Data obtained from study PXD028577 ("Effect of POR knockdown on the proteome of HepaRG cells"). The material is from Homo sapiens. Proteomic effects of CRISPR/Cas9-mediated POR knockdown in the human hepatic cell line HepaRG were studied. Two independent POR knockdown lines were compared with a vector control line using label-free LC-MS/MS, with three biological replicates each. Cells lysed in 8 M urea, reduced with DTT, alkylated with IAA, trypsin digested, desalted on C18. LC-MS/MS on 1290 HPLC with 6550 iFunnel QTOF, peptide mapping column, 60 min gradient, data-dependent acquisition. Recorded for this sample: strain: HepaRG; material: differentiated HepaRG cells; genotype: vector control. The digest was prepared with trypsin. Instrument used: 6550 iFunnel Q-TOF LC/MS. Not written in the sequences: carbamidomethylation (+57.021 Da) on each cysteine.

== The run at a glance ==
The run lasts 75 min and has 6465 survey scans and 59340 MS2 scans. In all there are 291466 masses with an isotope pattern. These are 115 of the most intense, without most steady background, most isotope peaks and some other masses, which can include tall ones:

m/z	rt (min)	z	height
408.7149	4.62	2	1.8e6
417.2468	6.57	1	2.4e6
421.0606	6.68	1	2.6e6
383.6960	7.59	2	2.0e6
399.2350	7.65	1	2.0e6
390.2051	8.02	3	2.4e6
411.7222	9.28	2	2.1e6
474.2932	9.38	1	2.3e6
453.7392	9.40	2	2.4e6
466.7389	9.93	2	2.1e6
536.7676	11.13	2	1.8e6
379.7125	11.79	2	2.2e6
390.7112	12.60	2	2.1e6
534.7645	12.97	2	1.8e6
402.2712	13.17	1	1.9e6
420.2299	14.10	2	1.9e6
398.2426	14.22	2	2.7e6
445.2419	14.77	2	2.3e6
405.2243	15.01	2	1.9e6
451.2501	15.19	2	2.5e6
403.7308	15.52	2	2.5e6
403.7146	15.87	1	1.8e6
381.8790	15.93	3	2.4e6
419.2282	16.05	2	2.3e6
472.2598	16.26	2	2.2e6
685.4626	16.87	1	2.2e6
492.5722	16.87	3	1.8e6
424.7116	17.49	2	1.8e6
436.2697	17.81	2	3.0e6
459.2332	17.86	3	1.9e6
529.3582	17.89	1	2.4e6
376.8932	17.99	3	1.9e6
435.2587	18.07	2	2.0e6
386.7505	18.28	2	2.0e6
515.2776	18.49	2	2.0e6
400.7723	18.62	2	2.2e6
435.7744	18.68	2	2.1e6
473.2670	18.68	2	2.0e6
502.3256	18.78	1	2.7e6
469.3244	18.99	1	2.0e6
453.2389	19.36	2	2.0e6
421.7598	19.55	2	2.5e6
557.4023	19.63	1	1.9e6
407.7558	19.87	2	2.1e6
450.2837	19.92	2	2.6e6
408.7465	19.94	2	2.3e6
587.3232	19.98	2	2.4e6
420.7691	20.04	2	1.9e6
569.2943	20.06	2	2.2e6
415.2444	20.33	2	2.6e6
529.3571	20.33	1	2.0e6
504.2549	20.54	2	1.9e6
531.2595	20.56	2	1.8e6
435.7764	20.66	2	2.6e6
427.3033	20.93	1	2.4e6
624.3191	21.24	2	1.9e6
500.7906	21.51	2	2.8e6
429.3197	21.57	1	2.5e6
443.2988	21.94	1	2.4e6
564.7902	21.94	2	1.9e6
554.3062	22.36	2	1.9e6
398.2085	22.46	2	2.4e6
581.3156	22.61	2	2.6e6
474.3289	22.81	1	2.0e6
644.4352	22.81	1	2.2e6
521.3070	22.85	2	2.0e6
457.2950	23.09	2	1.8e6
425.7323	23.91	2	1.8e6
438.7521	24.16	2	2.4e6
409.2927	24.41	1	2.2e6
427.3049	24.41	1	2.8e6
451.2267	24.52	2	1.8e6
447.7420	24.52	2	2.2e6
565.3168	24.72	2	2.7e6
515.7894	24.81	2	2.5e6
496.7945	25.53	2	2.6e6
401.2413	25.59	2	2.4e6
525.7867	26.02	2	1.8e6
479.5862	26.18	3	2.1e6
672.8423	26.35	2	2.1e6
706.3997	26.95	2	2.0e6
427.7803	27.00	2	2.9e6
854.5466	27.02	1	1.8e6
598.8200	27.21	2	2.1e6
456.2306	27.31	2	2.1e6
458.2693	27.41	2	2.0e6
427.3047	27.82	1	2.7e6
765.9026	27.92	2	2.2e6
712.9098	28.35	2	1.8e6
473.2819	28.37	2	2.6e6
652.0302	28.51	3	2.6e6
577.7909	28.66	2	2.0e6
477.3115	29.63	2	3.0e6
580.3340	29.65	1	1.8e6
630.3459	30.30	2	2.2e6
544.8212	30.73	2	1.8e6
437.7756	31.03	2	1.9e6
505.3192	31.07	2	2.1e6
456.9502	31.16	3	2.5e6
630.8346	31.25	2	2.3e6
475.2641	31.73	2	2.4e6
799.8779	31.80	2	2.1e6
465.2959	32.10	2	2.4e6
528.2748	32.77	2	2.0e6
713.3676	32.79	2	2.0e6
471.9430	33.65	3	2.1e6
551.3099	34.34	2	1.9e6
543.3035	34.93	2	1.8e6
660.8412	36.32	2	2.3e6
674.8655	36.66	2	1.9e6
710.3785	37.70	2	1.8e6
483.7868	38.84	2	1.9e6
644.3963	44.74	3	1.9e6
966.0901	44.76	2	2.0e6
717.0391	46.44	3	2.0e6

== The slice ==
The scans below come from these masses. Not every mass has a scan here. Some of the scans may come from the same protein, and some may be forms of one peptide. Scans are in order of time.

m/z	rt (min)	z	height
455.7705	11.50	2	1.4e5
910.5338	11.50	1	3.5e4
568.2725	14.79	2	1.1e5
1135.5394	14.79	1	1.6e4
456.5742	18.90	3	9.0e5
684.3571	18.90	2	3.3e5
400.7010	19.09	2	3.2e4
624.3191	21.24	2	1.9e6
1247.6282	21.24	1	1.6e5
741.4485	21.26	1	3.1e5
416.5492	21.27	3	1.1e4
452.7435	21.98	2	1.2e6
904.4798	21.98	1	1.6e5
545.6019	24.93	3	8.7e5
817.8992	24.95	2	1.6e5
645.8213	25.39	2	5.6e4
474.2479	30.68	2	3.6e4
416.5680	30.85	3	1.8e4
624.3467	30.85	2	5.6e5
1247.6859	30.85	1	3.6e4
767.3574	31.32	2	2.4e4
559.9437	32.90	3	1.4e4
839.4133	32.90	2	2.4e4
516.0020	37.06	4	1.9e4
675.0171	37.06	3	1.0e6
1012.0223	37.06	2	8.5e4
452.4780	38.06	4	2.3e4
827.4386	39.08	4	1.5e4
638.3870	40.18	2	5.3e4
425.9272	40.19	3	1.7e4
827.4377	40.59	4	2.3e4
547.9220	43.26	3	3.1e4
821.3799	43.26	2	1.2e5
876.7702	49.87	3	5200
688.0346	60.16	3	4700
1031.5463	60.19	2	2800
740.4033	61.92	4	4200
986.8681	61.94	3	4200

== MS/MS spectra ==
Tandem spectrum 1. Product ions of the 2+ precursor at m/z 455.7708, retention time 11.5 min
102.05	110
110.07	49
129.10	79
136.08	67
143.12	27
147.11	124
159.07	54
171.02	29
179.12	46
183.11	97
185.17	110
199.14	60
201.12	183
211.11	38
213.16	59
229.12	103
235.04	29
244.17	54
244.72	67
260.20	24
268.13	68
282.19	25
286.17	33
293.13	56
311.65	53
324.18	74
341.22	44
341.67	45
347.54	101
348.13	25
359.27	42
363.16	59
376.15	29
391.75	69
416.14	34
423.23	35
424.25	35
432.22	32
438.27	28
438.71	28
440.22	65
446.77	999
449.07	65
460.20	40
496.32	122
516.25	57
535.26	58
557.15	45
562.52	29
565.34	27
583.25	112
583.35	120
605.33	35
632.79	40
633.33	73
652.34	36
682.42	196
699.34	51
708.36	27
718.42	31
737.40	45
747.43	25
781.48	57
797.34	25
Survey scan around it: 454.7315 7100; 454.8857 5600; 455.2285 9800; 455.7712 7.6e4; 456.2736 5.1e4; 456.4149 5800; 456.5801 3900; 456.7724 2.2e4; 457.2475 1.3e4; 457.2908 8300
Shortlist:
* EVVSHVIK, secure, 99%
Annotation:
- precursor-H2O++, 446.77
- y6, 682.42
- a2, 201.12
- y1, 147.11
- y4, 496.32
- y5, 583.35
- internal-VI-CO, 185.17
- a1, 102.05
- b2, 229.12
- y1-H2O, 129.10
- b6-H2O, 633.33
- internal-VV, 199.14
- internal-VI, 213.16
- y7, 781.48
- imm. H, 110.07
- y3, 359.27
- b2-H2O, 211.11
- y5-H2O, 565.34
- y2, 260.20

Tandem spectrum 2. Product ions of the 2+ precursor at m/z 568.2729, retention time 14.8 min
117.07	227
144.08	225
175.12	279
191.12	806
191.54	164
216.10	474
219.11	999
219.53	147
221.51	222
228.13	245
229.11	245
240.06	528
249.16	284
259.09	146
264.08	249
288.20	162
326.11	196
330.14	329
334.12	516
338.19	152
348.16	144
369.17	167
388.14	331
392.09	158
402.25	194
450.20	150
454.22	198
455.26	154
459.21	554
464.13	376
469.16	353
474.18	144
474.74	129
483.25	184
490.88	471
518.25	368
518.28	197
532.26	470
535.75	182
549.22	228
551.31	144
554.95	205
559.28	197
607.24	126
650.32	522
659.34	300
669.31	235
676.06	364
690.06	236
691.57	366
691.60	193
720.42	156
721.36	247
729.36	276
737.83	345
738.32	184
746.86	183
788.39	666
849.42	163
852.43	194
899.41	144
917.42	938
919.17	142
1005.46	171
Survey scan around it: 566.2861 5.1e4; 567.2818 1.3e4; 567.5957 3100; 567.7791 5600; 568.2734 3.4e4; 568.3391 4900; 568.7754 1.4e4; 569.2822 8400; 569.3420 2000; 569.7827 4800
Shortlist:
* AFEEEQNLR, secure, 99%
Annotation:
- b2, 219.11
- y7, 917.42
- a2, 191.12
- y6, 788.39
- y7++, 459.21
- b3-H2O, 330.14
- y5, 659.34
- y1, 175.12
- precursor-H2O++, 559.28
- y3, 402.25
- y2, 288.20
- b3, 348.16
- y7-H2O, 899.41

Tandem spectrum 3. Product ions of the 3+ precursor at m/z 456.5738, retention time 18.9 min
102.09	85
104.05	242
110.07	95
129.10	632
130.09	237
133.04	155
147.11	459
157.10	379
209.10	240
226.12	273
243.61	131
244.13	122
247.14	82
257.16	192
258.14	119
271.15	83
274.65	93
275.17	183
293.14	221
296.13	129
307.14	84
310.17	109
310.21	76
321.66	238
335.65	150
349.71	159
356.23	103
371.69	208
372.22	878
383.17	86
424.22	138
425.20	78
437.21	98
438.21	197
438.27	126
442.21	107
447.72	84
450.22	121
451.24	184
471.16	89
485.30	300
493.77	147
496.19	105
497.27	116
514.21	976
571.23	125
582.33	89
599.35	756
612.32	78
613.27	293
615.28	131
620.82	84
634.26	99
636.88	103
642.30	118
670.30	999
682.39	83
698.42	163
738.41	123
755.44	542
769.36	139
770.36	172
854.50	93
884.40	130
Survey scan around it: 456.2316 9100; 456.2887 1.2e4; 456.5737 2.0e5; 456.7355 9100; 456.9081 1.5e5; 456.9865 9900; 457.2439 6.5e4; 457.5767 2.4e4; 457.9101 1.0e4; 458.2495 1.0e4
Shortlist:
* AHSSMVGVNLPQK, secure, 99%
Annotation:
- b7, 670.30
- b5, 514.21
- y3, 372.22
- y5, 599.35
- y1-H2O, 129.10
- y7, 755.44
- y1, 147.11
- internal-VG, 157.10
- y4, 485.30
- b6, 613.27
- internal-PQ, 226.12
- imm. M, 104.05
- b2, 209.10
- y1-NH3, 130.09
- y2-H2O, 257.16
- y2, 275.17
- y6, 698.42
- y6++, 349.71
- b7++, 335.65
- b8, 769.36
- b3, 296.13
- y7-NH3, 738.41
- y2-NH3, 258.14
- a7, 642.30
- b9++, 442.21
- b5-H2O, 496.19
- imm. H, 110.07
- y8, 854.50
- y5-NH3, 582.33
- b4, 383.17
- b6++, 307.14

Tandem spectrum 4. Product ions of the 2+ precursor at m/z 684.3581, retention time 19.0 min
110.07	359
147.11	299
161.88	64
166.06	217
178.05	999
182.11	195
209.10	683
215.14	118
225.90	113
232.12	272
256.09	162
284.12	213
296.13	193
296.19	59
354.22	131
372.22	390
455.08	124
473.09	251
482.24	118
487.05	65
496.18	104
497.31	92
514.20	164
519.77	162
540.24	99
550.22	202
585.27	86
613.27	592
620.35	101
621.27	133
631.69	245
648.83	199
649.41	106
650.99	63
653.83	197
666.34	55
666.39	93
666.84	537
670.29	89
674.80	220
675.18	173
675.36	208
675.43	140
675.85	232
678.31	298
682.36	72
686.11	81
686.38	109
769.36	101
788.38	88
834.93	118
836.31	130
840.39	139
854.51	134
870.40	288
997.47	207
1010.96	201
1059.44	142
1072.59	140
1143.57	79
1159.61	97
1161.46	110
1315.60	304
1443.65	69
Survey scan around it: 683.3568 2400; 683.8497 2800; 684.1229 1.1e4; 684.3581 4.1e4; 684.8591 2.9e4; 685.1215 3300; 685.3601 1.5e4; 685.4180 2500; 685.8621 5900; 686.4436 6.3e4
Same neutral mass as scan 3, at another charge and at about the same time. Shared peaks include scan 3's b3, b5, b6, b7, b8, y1, y3 and y8.
Shortlist:
* AHSSMVGVNLPQK, secure, 99%
Annotation:
- b2, 209.10
- b6, 613.27
- y3, 372.22
- imm. H, 110.07
- y1, 147.11
- precursor-NH3++, 675.85
- precursor-H2O++, 675.36
- y12++, 648.83
- b3, 296.13
- b5, 514.20
- y10, 1072.59
- y8, 854.51
- b8, 769.36
- y11, 1159.61
- b7, 670.29

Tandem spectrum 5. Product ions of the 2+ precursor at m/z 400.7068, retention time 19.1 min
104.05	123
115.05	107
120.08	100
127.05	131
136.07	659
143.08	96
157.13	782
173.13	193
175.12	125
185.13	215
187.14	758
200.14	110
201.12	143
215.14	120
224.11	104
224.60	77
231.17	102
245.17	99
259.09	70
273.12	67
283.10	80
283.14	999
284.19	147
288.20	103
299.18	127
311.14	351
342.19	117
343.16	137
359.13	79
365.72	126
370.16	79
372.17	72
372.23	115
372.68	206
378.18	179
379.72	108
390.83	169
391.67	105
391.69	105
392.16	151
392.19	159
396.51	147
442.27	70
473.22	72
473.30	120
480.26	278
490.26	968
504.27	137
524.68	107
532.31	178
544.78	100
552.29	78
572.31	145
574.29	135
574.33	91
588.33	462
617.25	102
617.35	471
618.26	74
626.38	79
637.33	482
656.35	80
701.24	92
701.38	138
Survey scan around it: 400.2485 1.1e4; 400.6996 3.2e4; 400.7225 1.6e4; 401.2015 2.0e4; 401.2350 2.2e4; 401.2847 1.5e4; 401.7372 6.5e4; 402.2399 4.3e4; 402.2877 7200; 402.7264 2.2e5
Shortlist: no reliable match

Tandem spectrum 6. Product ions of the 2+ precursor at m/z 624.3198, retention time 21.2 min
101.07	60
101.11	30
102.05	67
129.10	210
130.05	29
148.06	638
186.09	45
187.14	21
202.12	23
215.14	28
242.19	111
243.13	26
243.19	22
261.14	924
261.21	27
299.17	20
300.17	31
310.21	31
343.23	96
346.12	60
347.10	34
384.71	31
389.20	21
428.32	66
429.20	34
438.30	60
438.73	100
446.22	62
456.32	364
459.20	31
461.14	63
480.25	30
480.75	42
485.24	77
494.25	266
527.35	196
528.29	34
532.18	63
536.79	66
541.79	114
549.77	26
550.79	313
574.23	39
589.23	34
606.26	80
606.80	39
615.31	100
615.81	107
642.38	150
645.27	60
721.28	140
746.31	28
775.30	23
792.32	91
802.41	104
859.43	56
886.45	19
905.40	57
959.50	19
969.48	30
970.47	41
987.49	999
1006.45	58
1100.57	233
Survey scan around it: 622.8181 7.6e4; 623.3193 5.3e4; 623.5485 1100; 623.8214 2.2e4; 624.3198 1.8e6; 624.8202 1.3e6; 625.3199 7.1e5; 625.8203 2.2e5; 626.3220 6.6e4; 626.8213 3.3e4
Shortlist:
* KITIADCGQLE, secure, 99%
Annotation:
- b9, 987.49
- y2, 261.14
- y1, 148.06
- b4, 456.32
- b10++, 550.79
- b9++, 494.25
- b10, 1100.57
- b5, 527.35
- b6, 642.38
- y6, 721.28
- b10-H2O++, 541.79
- b2, 242.19
- precursor-NH3++, 615.81
- b7, 802.41
- precursor-H2O++, 615.31
- b3, 343.23
- y7, 792.32
- y5, 606.26
- b9-H2O++, 485.24
- imm. E, 102.05
- a4, 428.32
- internal-DCGQ, 461.14
- y4, 446.22
- imm. Q, 101.07
- b4-H2O, 438.30
- internal-CGQ, 346.12
- y9, 1006.45
- y8, 905.40
- b8, 859.43
- internal-GQ, 186.09
- b9-NH3, 970.47
- y5-NH3, 589.23
- internal-ADC, 347.10
- y4-NH3, 429.20
- internal-CGQL, 459.20
- b9-H2O, 969.48
- a1, 101.11
- y1-H2O, 130.05
- internal-IT, 215.14
- y2-H2O, 243.13
- y7-NH3, 775.30
- y3, 389.20
- internal-IT-CO, 187.14
- internal-GQL, 299.17
- a9, 959.50

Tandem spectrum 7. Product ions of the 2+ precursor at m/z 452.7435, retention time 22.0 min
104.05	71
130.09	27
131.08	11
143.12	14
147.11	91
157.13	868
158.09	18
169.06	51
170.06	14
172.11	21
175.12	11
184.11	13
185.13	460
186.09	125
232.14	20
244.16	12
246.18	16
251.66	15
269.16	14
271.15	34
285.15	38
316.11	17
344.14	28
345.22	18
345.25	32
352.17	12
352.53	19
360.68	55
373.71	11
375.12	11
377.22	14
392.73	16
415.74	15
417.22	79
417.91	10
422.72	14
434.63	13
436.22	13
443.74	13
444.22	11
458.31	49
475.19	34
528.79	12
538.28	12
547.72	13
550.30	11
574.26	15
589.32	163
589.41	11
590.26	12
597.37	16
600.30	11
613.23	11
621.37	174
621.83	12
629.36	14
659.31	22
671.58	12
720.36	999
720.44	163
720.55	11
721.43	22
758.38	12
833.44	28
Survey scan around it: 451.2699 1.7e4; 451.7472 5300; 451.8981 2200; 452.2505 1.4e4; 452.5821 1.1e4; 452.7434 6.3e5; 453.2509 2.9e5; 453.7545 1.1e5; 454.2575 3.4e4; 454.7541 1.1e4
Shortlist:
* ALMDEVVK, secure, 99%
Annotation:
- y6, 720.36
- a2, 157.13
- b2, 185.13
- y5, 589.32
- y1, 147.11
- y7++, 417.22
- imm. M, 104.05
- y6++, 360.68
- internal-MDEV, 475.19
- y3, 345.25
- internal-DEV, 344.14
- y7, 833.44
- b6, 659.31
- y2, 246.18
- precursor-H2O++, 443.74
- y6-NH3++, 352.17
- b7, 758.38
Probably mixed in: GQVYILGR [z=2] - y1 175.12, b2 186.09, b3 285.15, y3 345.22, y4 458.31, y5 621.37, y6 720.44

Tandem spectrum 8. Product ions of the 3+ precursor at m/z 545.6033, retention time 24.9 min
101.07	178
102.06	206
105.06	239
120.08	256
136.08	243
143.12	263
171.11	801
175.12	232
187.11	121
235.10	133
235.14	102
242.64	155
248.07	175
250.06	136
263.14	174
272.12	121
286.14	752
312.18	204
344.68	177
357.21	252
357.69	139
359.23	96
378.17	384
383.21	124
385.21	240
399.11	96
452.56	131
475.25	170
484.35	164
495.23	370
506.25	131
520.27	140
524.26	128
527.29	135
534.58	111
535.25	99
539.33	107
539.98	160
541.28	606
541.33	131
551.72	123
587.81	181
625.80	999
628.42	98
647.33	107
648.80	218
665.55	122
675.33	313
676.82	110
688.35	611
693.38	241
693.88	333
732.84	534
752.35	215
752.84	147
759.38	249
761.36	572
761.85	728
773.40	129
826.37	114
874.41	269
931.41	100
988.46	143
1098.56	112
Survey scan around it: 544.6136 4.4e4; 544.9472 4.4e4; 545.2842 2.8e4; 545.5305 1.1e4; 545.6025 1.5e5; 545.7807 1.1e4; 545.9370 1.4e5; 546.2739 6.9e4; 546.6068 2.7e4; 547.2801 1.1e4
Shortlist:
* LGDVYVNDAFGTAHR, secure, 99%
Annotation:
- y11++, 625.80
- b2, 171.11
- b3, 286.14
- y6, 688.35
- y5, 541.28
- y14++, 761.36
- y13++, 732.84
- y12++, 675.33
- y8, 874.41
- a2, 143.12
- imm. F, 120.08
- a4, 357.21
- y7, 759.38
- imm. Y, 136.08
- b4, 385.21
- y1, 175.12
- y14-H2O++, 752.35
- y2, 312.18
- y6++, 344.68
- internal-VY, 263.14
- y4++, 242.64
- y14-NH3++, 752.84
- y9, 988.46
- y5-NH3, 524.26
- y3, 383.21
- internal-GDV, 272.12
- b6, 647.33
- internal-VY-CO, 235.14
- y10-H2O++, 535.25

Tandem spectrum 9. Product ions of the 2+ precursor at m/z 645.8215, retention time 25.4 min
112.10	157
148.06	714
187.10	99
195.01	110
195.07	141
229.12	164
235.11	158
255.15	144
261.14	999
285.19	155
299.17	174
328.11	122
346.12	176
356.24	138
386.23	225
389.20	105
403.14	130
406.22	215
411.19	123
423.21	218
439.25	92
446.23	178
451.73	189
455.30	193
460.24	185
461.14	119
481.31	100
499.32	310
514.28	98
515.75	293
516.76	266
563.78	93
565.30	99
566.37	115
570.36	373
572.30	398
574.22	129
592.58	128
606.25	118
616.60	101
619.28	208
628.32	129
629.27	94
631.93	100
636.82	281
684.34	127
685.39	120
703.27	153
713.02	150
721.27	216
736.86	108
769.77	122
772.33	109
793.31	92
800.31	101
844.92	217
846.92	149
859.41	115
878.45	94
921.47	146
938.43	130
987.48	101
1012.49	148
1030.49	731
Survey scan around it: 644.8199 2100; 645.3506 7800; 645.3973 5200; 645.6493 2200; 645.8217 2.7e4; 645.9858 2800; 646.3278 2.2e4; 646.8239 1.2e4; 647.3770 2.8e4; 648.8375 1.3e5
Relative to scan 6, the neutral mass is about 43.00 Da heavier. Recurring here: that scan's y1, y2, y3, y4, y5 and y6. Moved by the same mass: that scan's b2 to 285.19, b3 to 386.23, b4 to 499.32, b5 to 570.36, b6 to 685.39.
Shortlist:
* (+43.01)-KITIADCGQLE, favoured, 80%
* K(+43.01)ITIADCGQLE, outside chance, 5%
The doubt is over which residue is modified.
Annotation, taking the likeliest candidate:
- y2, 261.14
- b9, 1030.49
- y1, 148.06
- b10++, 572.30
- b5, 570.36
- b4, 499.32
- b9++, 515.75
- precursor-H2O++, 636.82
- b3, 386.23
- b7++, 423.21
- y6, 721.27
- b8++, 451.73
- y4, 446.23
- internal-CGQ, 346.12
- internal-GQL, 299.17
- b2, 285.19
- y6-H2O, 703.27
- b9-H2O, 1012.49
- b6, 685.39
- internal-DCGQ, 461.14
- y5, 606.25
- y3, 389.20
- b4-H2O, 481.31
- b10-NH3++, 563.78

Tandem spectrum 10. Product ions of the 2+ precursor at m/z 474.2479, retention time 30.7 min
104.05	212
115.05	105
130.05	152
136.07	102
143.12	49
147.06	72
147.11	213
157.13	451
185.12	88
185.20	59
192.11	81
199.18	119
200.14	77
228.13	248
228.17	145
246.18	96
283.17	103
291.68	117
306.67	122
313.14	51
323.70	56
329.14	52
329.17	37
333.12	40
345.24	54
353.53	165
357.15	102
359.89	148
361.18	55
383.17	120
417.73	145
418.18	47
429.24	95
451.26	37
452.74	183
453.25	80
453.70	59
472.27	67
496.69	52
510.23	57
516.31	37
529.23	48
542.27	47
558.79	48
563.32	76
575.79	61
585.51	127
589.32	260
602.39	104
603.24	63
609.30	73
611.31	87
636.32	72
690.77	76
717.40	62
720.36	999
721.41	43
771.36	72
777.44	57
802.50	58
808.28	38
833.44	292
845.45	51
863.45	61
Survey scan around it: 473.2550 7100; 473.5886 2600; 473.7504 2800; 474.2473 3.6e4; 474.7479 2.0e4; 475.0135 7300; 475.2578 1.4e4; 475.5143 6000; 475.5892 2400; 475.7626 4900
Against scan 7, this peptide measures about 43.01 Da heavier. The peaks in common include that scan's y1, y2, y3, y5, y6 and y7. Shifted by that mass: scan 7's b2 to 228.13.
Shortlist:
* (+43.01)-ALMDEVVK, probable, 85%
Annotation:
- y6, 720.36
- y7, 833.44
- y5, 589.32
- b2, 228.13
- y1, 147.11
- imm. M, 104.05
- y2-H2O, 228.17
- b1, 115.05
- y2, 246.18
- a2, 200.14
- b5, 603.24
- y3, 345.24

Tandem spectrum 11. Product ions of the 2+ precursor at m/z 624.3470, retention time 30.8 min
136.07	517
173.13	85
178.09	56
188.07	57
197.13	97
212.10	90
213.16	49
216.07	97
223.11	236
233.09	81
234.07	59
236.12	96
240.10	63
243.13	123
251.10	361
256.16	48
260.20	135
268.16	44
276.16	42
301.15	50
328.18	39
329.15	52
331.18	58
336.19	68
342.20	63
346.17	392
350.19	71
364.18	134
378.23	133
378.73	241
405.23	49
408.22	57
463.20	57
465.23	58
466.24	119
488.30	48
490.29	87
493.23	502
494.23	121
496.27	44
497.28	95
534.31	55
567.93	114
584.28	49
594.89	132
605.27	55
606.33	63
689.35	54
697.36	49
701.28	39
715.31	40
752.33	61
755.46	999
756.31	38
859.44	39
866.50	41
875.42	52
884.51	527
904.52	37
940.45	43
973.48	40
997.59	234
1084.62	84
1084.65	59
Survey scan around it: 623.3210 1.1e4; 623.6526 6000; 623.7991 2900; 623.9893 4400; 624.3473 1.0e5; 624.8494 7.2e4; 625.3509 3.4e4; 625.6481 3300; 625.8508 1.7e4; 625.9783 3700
Shortlist:
* YSLEPVAVELK, secure, 99%
Annotation:
- y7, 755.46
- y8, 884.51
- imm. Y, 136.07
- b4, 493.23
- b3-H2O, 346.17
- b2, 251.10
- a2, 223.11
- y9, 997.59
- y2, 260.20
- b3, 364.18
- y7++, 378.23
- internal-LE, 243.13
- internal-PV, 197.13
- y9-H2O++, 490.29
- y10, 1084.62
- b2-H2O, 233.09
- a3, 336.19
- internal-VEL, 342.20
- a4, 465.23
- y10-NH3++, 534.31
- b6, 689.35
- y4, 488.30
- internal-PVAVE, 496.27
- y8-H2O, 866.50
- b8, 859.44

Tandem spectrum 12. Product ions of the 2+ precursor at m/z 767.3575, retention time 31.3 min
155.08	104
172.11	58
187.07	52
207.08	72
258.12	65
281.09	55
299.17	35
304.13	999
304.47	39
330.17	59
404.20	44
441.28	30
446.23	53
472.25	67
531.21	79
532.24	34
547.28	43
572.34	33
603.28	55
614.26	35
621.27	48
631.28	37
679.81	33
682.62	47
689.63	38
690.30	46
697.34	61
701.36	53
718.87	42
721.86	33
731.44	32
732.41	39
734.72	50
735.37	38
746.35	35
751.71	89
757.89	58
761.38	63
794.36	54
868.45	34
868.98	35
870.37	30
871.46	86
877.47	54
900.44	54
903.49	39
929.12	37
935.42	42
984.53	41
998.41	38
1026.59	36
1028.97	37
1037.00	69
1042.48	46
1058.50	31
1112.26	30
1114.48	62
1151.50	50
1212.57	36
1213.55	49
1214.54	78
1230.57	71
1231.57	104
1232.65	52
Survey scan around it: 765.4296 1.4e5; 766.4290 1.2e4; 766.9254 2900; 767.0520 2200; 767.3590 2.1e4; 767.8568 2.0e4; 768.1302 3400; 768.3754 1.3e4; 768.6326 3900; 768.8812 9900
Shortlist:
* GNLTNMETNGVVPGM, uncertain, 60%
Annotation:
- y3, 304.13
- y12-H2O, 1231.57
- y2, 207.08
- b12, 1230.57
- b11-NH3, 1114.48
- b12-NH3, 1213.55
- b6, 631.28
- b12-H2O, 1212.57
- b6-NH3, 614.26

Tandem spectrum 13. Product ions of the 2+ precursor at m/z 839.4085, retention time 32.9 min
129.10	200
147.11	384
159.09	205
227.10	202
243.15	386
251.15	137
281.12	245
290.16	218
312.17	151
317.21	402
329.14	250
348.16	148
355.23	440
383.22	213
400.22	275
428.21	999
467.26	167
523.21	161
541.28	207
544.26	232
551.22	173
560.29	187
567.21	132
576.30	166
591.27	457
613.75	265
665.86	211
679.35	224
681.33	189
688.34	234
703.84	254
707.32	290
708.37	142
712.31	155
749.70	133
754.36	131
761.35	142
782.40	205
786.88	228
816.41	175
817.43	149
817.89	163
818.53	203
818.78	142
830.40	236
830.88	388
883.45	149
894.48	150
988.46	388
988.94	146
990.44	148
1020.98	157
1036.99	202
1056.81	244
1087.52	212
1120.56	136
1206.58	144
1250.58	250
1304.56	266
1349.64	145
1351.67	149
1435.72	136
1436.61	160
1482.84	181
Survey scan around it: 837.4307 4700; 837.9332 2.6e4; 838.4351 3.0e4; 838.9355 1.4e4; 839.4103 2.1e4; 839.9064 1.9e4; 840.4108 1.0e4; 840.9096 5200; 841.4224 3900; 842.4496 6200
Relative to scan 8, this peptide measures about 43.01 Da heavier. Recurring here: that scan's y2, y3, y5, y6, y9 and y14++. Shifted by that mass: scan 8's b4 to 428.21.
Shortlist:
* (+43.01)-LGDVYVNDAFGTAHR, probable, 90%
Annotation:
- b4, 428.21
- b5, 591.27
- y9, 988.46
- precursor-NH3++, 830.88
- b3, 329.14
- y11, 1250.58
- precursor-H2O++, 830.40
- y6, 688.34
- y10++, 544.26
- y3, 383.22
- y10, 1087.52
- y5, 541.28
- a1, 129.10
- y2, 312.17
- b9, 990.44
- y12, 1349.64
- y14++, 761.35

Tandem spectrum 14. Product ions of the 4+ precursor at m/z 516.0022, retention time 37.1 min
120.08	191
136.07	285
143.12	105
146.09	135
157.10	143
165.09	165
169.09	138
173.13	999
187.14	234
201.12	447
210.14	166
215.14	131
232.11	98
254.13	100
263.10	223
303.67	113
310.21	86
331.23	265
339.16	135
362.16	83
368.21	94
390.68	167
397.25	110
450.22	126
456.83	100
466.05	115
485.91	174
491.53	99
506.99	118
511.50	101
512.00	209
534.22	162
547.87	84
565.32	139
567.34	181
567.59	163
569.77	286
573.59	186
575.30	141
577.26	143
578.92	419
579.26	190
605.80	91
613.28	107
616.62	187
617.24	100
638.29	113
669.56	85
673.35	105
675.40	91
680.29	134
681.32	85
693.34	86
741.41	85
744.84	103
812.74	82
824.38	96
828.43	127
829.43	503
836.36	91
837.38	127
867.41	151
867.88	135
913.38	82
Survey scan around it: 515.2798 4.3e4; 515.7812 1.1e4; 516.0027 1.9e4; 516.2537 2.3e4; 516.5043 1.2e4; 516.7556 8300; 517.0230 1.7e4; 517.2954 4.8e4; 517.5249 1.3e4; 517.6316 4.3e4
Shortlist: no peptide assigned

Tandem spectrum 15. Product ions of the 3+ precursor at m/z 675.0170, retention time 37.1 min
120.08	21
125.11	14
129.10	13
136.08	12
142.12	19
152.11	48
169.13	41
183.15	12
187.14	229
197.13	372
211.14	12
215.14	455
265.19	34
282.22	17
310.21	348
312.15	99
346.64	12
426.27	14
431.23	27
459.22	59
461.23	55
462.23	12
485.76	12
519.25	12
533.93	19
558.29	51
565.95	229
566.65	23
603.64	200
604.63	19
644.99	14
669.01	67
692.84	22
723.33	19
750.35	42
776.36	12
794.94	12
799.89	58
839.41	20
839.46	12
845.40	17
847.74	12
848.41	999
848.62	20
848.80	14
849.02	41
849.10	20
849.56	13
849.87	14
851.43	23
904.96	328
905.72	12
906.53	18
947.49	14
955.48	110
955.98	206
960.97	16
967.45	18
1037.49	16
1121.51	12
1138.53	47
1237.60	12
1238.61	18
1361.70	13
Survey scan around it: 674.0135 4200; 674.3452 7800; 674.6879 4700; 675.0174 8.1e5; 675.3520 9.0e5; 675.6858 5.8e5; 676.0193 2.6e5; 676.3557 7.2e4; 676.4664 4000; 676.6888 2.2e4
Shortlist:
* ITLPVDFVTADKFDENAK, secure, 99%
Annotation:
- y15++, 848.41
- b2, 215.14
- b2-H2O, 197.13
- b3-H2O, 310.21
- y16++, 904.96
- a2, 187.14
- y15+++, 565.95
- y17++ isotope, 955.98
- y16+++, 603.64
- y17++, 955.48
- internal-PVD, 312.15
- precursor-H2O+++, 669.01
- internal-PVDF, 459.22
- y14++, 799.89
- y4, 461.23
- internal-PVDFV, 558.29
- y10, 1138.53
- y13++, 750.35
- y7, 851.43
- y12++, 692.84
- imm. F, 120.08
- y15-H2O++, 839.41
- y6, 723.33
- y11 isotope, 1238.61
- y9, 1037.49
- y1-H2O, 129.10
- y10-NH3, 1121.51
- y11, 1237.60
- y9++, 519.25

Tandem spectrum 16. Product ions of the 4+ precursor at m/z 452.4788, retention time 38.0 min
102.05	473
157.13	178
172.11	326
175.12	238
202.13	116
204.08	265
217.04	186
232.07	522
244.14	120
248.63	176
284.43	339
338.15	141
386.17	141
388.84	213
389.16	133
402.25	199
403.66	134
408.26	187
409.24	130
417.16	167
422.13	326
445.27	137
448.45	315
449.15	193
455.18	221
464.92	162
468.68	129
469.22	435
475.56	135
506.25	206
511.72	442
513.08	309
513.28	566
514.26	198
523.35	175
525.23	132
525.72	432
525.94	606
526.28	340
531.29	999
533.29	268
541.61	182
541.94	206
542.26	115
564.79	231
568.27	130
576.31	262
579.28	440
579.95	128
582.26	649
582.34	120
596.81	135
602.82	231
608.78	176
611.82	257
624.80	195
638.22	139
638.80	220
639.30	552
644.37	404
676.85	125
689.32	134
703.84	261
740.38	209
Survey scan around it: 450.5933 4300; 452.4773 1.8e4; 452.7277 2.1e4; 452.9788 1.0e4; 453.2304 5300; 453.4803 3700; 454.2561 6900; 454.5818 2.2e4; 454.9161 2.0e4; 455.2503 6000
Shortlist: no peptide assigned

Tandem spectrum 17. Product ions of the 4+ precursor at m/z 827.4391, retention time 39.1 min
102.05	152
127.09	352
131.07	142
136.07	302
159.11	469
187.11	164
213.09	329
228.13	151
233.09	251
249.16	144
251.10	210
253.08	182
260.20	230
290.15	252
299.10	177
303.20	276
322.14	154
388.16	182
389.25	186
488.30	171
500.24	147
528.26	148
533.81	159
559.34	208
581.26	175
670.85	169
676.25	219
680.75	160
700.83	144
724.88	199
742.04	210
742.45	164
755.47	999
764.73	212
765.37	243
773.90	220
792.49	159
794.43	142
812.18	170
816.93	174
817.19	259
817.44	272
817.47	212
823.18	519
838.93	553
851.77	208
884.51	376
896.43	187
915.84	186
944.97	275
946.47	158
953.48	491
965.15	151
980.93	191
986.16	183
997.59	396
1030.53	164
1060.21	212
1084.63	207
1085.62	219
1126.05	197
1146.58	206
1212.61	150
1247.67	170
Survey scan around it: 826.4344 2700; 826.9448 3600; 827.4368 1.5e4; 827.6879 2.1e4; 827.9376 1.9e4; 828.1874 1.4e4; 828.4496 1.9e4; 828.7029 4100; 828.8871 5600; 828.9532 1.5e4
Shortlist:
* SVVLMSHLGRPDGVPMPDK(+43.01)YSLEPVAVELK, uncertain, 40%
Annotation:
- y7, 755.47
- b16++, 838.93
- precursor-NH3++++, 823.18
- a2, 159.11
- y9, 997.59
- y8, 884.51
- internal-PD, 213.09
- imm. Y, 136.07
- b18++, 944.97
- internal-YS-H2O, 233.09
- y2, 260.20
- y10 isotope, 1085.62
- internal-YS, 251.10
- y5, 559.34
- y23+++, 851.77
- y10, 1084.63
- b21-H2O++, 1146.58
- b14++, 724.88
- y3, 389.25
- y4, 488.30
- y11, 1247.67
- b2, 187.11
- b19++, 1030.53
- y10-H2O++, 533.81
- imm. E, 102.05

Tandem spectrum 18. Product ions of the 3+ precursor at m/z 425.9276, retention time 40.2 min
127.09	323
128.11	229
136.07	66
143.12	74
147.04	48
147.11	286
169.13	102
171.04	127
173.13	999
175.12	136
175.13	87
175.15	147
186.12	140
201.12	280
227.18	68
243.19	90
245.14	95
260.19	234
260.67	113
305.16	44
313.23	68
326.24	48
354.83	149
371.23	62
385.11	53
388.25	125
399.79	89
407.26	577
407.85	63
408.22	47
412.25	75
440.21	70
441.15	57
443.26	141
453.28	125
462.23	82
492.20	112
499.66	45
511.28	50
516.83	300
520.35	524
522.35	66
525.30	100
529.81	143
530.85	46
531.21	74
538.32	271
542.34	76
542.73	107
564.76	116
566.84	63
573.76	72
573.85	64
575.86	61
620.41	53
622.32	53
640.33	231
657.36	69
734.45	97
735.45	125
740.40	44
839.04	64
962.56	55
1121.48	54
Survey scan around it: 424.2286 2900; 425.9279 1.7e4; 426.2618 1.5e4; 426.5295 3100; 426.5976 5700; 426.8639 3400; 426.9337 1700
Shortlist:
* SLLGK(+43.01)DVLFLK, probable, 90%
Annotation:
- a2, 173.13
- y3, 407.26
- y4, 520.35
- y1, 147.11
- b2, 201.12
- y9++, 538.32
- y2, 260.19
- b6-NH3, 640.33
- y9-NH3++, 529.81
- y7++, 453.28
- b5-NH3, 525.30
- y6, 734.45
- b5, 542.34
- b6, 657.36
- internal-LL, 227.18
- b4, 371.23
- y8, 962.56

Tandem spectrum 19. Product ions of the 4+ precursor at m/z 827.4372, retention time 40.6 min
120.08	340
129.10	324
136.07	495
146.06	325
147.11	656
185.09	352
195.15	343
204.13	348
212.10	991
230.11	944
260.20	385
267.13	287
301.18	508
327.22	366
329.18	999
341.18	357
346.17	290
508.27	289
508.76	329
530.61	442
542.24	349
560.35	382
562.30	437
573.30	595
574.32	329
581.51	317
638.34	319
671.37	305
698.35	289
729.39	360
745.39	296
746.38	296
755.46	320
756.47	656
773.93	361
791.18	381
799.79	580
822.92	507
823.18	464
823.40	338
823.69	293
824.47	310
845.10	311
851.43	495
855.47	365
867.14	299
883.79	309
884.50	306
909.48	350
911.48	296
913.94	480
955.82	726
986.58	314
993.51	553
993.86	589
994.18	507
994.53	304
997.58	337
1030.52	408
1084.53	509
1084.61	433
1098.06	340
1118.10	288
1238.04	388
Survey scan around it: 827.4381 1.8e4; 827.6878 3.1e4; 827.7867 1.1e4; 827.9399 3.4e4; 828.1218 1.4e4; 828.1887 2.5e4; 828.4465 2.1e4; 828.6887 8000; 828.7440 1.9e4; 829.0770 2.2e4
Shortlist:
* (+43.01)-SVVLMSHLGRPDGVPMPDKYSLEPVAVELK, uncertain, 40%
Annotation:
- b3, 329.18
- b2-H2O, 212.10
- b2, 230.11
- y26+++, 955.82
- y1, 147.11
- b5, 573.30
- y27+++, 993.51
- a3, 301.18
- precursor-H2O++++, 822.92
- imm. Y, 136.07
- b23+++, 851.43
- precursor-NH3++++, 823.18
- b10++, 562.30
- y10, 1084.61
- b19++, 1030.52
- y2, 260.20
- internal-PDK, 341.18
- y9, 997.58
- y1-H2O, 129.10
- y7, 755.46
- y8, 884.50
- y27++++, 745.39
- b14++, 746.38

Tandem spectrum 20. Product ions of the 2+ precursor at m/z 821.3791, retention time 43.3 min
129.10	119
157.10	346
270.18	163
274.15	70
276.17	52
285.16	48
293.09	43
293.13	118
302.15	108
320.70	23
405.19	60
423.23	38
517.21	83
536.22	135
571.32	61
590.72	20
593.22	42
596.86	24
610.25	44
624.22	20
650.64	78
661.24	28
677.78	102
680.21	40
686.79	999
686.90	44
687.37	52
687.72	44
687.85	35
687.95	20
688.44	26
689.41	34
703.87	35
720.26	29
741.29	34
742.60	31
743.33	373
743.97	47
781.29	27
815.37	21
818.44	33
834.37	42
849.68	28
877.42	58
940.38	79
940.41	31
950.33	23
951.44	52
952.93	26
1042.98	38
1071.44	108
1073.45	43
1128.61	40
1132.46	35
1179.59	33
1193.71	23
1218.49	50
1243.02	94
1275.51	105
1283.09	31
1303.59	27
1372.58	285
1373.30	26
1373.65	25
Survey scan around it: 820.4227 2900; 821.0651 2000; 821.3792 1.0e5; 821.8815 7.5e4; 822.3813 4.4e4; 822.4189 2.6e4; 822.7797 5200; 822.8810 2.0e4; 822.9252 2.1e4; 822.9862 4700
Shortlist:
* (+43.01)-IIPGFMCQGGDFTR, probable, 85%
Annotation:
- y12++, 686.79
- y13++, 743.33
- b1, 157.10
- y12, 1372.58
- b2, 270.18
- y9++, 536.22
- a1, 129.10
- internal-PGF, 302.15
- y9, 1071.44
- y11, 1275.51
- y12-H2O++, 677.78
- y8, 940.38
- b5, 571.32
- y2, 276.17
- y10, 1218.49
- internal-PGFMC, 593.22
- y3, 423.23

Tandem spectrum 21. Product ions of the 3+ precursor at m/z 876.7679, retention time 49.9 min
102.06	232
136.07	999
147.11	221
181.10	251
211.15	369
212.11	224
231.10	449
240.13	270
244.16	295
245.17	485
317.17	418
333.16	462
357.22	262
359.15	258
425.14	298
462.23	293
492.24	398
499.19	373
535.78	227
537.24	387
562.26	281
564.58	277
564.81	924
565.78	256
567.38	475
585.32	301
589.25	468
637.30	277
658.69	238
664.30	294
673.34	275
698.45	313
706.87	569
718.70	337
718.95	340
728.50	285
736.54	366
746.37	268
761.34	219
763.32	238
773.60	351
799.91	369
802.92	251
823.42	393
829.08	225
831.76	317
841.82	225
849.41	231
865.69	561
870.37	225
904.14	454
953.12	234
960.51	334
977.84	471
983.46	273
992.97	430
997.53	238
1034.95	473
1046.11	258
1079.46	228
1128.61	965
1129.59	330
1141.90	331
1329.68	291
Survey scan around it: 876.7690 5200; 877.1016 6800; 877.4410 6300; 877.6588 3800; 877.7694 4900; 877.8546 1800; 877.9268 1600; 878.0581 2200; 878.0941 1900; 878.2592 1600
Shortlist:
* M(+15.99)NYIGQFLPGYEAPAFMDPLLPK, probable, 90%
Annotation:
- imm. Y, 136.07
- y10, 1128.61
- y10++, 564.81
- y5, 567.38
- internal-GQF, 333.16
- y15++, 823.42
- y8, 960.51
- y2, 244.16
- internal-YIGQ, 462.23
- b8, 983.46
- internal-APA, 240.13
- y13++, 746.37
- imm. E, 102.06
- b7, 870.37

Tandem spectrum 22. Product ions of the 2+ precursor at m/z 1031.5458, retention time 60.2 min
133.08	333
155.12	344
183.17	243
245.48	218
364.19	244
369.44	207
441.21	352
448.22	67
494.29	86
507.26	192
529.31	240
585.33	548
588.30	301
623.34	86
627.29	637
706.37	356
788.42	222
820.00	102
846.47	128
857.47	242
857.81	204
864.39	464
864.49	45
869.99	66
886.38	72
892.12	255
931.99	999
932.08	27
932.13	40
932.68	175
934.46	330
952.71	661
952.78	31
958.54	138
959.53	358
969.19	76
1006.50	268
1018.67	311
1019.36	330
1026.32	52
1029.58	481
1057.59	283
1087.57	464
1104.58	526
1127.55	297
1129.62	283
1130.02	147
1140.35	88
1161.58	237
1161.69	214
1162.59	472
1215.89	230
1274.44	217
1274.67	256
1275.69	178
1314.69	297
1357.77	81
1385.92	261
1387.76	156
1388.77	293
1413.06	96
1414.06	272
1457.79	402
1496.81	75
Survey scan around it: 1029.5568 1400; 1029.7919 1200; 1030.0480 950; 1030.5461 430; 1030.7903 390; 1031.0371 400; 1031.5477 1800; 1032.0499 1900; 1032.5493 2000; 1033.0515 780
Shortlist:
* VTPVDYLLGVADLTGELMR, probable, 90%
Annotation:
- y10, 1104.58
- b14, 1457.79
- y6, 706.37
- y8, 934.46
- b10, 1057.59
- y12, 1274.67
- y11, 1161.58
- b7, 788.42
- y13, 1387.76
- b9, 958.54
- b15-H2O, 1496.81

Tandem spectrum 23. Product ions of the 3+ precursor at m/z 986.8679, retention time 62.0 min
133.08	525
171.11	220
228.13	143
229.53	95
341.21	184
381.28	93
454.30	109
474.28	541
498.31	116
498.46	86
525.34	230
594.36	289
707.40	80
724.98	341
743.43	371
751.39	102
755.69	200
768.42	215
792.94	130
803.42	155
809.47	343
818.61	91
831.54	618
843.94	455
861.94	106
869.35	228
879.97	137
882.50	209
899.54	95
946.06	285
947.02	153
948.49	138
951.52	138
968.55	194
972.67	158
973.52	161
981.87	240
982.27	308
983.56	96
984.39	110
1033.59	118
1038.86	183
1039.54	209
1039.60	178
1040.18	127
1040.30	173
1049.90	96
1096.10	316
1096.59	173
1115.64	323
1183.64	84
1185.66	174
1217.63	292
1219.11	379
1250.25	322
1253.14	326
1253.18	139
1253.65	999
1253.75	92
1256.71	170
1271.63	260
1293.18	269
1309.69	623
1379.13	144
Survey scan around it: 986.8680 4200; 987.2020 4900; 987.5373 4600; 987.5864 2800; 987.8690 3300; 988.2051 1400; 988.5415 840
Shortlist:
* IGGILANELSVDEAALHAAVIAINEAIDR, probable, 90%
Annotation:
- y25++, 1309.69
- b17-NH3++, 843.94
- y24++, 1253.14
- y21++, 1096.10
- y23++, 1217.63
- b6, 525.34
- b8, 768.42
- y20++, 1039.54
- b10, 968.55
- b4, 341.21
- y10-NH3, 1096.59
- b3, 228.13
- b10-NH3, 951.52
- y17-H2O++, 879.97
- b5, 454.30
- b8-NH3, 751.39

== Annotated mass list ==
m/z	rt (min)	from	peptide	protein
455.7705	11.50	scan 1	EVVSHVIK	HPD
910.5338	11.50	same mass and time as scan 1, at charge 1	EVVSHVIK	HPD
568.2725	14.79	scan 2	AFEEEQNLR	HPD
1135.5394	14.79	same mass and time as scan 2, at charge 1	AFEEEQNLR	HPD
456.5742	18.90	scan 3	AHSSMVGVNLPQK	PGK1
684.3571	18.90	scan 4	AHSSMVGVNLPQK	PGK1
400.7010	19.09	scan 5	not assigned	-
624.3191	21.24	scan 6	KITIADCGQLE	PPIA
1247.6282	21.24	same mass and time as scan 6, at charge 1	KITIADCGQLE	PPIA
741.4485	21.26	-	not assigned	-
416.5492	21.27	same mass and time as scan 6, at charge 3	KITIADCGQLE	PPIA
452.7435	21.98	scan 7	ALMDEVVK	PGK1
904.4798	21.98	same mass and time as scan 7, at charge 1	ALMDEVVK	PGK1
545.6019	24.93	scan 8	LGDVYVNDAFGTAHR	PGK1 (or a close relative)
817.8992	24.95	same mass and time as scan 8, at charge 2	LGDVYVNDAFGTAHR	PGK1 (or a close relative)
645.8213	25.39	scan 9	(+43.01)-KITIADCGQLE (site uncertain)	PPIA
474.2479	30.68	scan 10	(+43.01)-ALMDEVVK	PGK1
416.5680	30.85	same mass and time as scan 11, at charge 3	YSLEPVAVELK	PGK1
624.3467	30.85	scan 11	YSLEPVAVELK	PGK1
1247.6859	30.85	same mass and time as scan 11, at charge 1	YSLEPVAVELK	PGK1
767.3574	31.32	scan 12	GNLTNMETNGVVPGM (uncertain)	HPD, if the peptide is right
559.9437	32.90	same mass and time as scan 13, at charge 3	(+43.01)-LGDVYVNDAFGTAHR	PGK1 (or a close relative)
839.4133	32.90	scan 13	(+43.01)-LGDVYVNDAFGTAHR	PGK1 (or a close relative)
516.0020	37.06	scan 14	not assigned	-
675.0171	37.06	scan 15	ITLPVDFVTADKFDENAK	PGK1
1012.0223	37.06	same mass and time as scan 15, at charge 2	ITLPVDFVTADKFDENAK	PGK1
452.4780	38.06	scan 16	not assigned	-
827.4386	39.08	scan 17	SVVLMSHLGRPDGVPMPDK(+43.01)YSLEPVAVELK (only a guess)	PGK1, if the peptide is right
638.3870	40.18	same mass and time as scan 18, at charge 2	SLLGK(+43.01)DVLFLK	PGK1 (or a close relative)
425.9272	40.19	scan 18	SLLGK(+43.01)DVLFLK	PGK1 (or a close relative)
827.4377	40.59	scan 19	(+43.01)-SVVLMSHLGRPDGVPMPDKYSLEPVAVELK (only a guess)	PGK1, if the peptide is right
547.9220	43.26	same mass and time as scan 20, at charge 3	(+43.01)-IIPGFMCQGGDFTR	PPIA (or a close relative)
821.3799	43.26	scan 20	(+43.01)-IIPGFMCQGGDFTR	PPIA (or a close relative)
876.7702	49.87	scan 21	M(+15.99)NYIGQFLPGYEAPAFMDPLLPK	HPD
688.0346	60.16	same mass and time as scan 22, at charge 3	VTPVDYLLGVADLTGELMR	TSNAX
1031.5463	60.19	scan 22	VTPVDYLLGVADLTGELMR	TSNAX
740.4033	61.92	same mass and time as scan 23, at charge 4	IGGILANELSVDEAALHAAVIAINEAIDR	IQGAP1
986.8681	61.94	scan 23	IGGILANELSVDEAALHAAVIAINEAIDR	IQGAP1

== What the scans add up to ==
- Scans 1, 2 and 21: 3 peptides of 4-hydroxyphenylpyruvate dioxygenase (HPD, P32754). These scans cover residues 56-63, 150-172 and 370-378 of its 393 residues. Scan 12 may belong here too.
- Scans 3, 4, 7, 8, 10, 11, 13, 15 and 18: 6 peptides of Phosphoglycerate kinase 1 (PGK1, P00558). These scans cover residues 76-97, 157-184, 280-297 and 354-361 of its 417 residues. 2 of the peptides could also come from a close relative. Scans 17 and 19 may belong here too.
- Scans 6, 9 and 20: 2 peptides of Peptidyl-prolyl cis-trans isomerase A (PPIA, P62937). These scans cover residues 56-69 and 155-165 of its 165 residues. 1 of the peptides could also come from a close relative.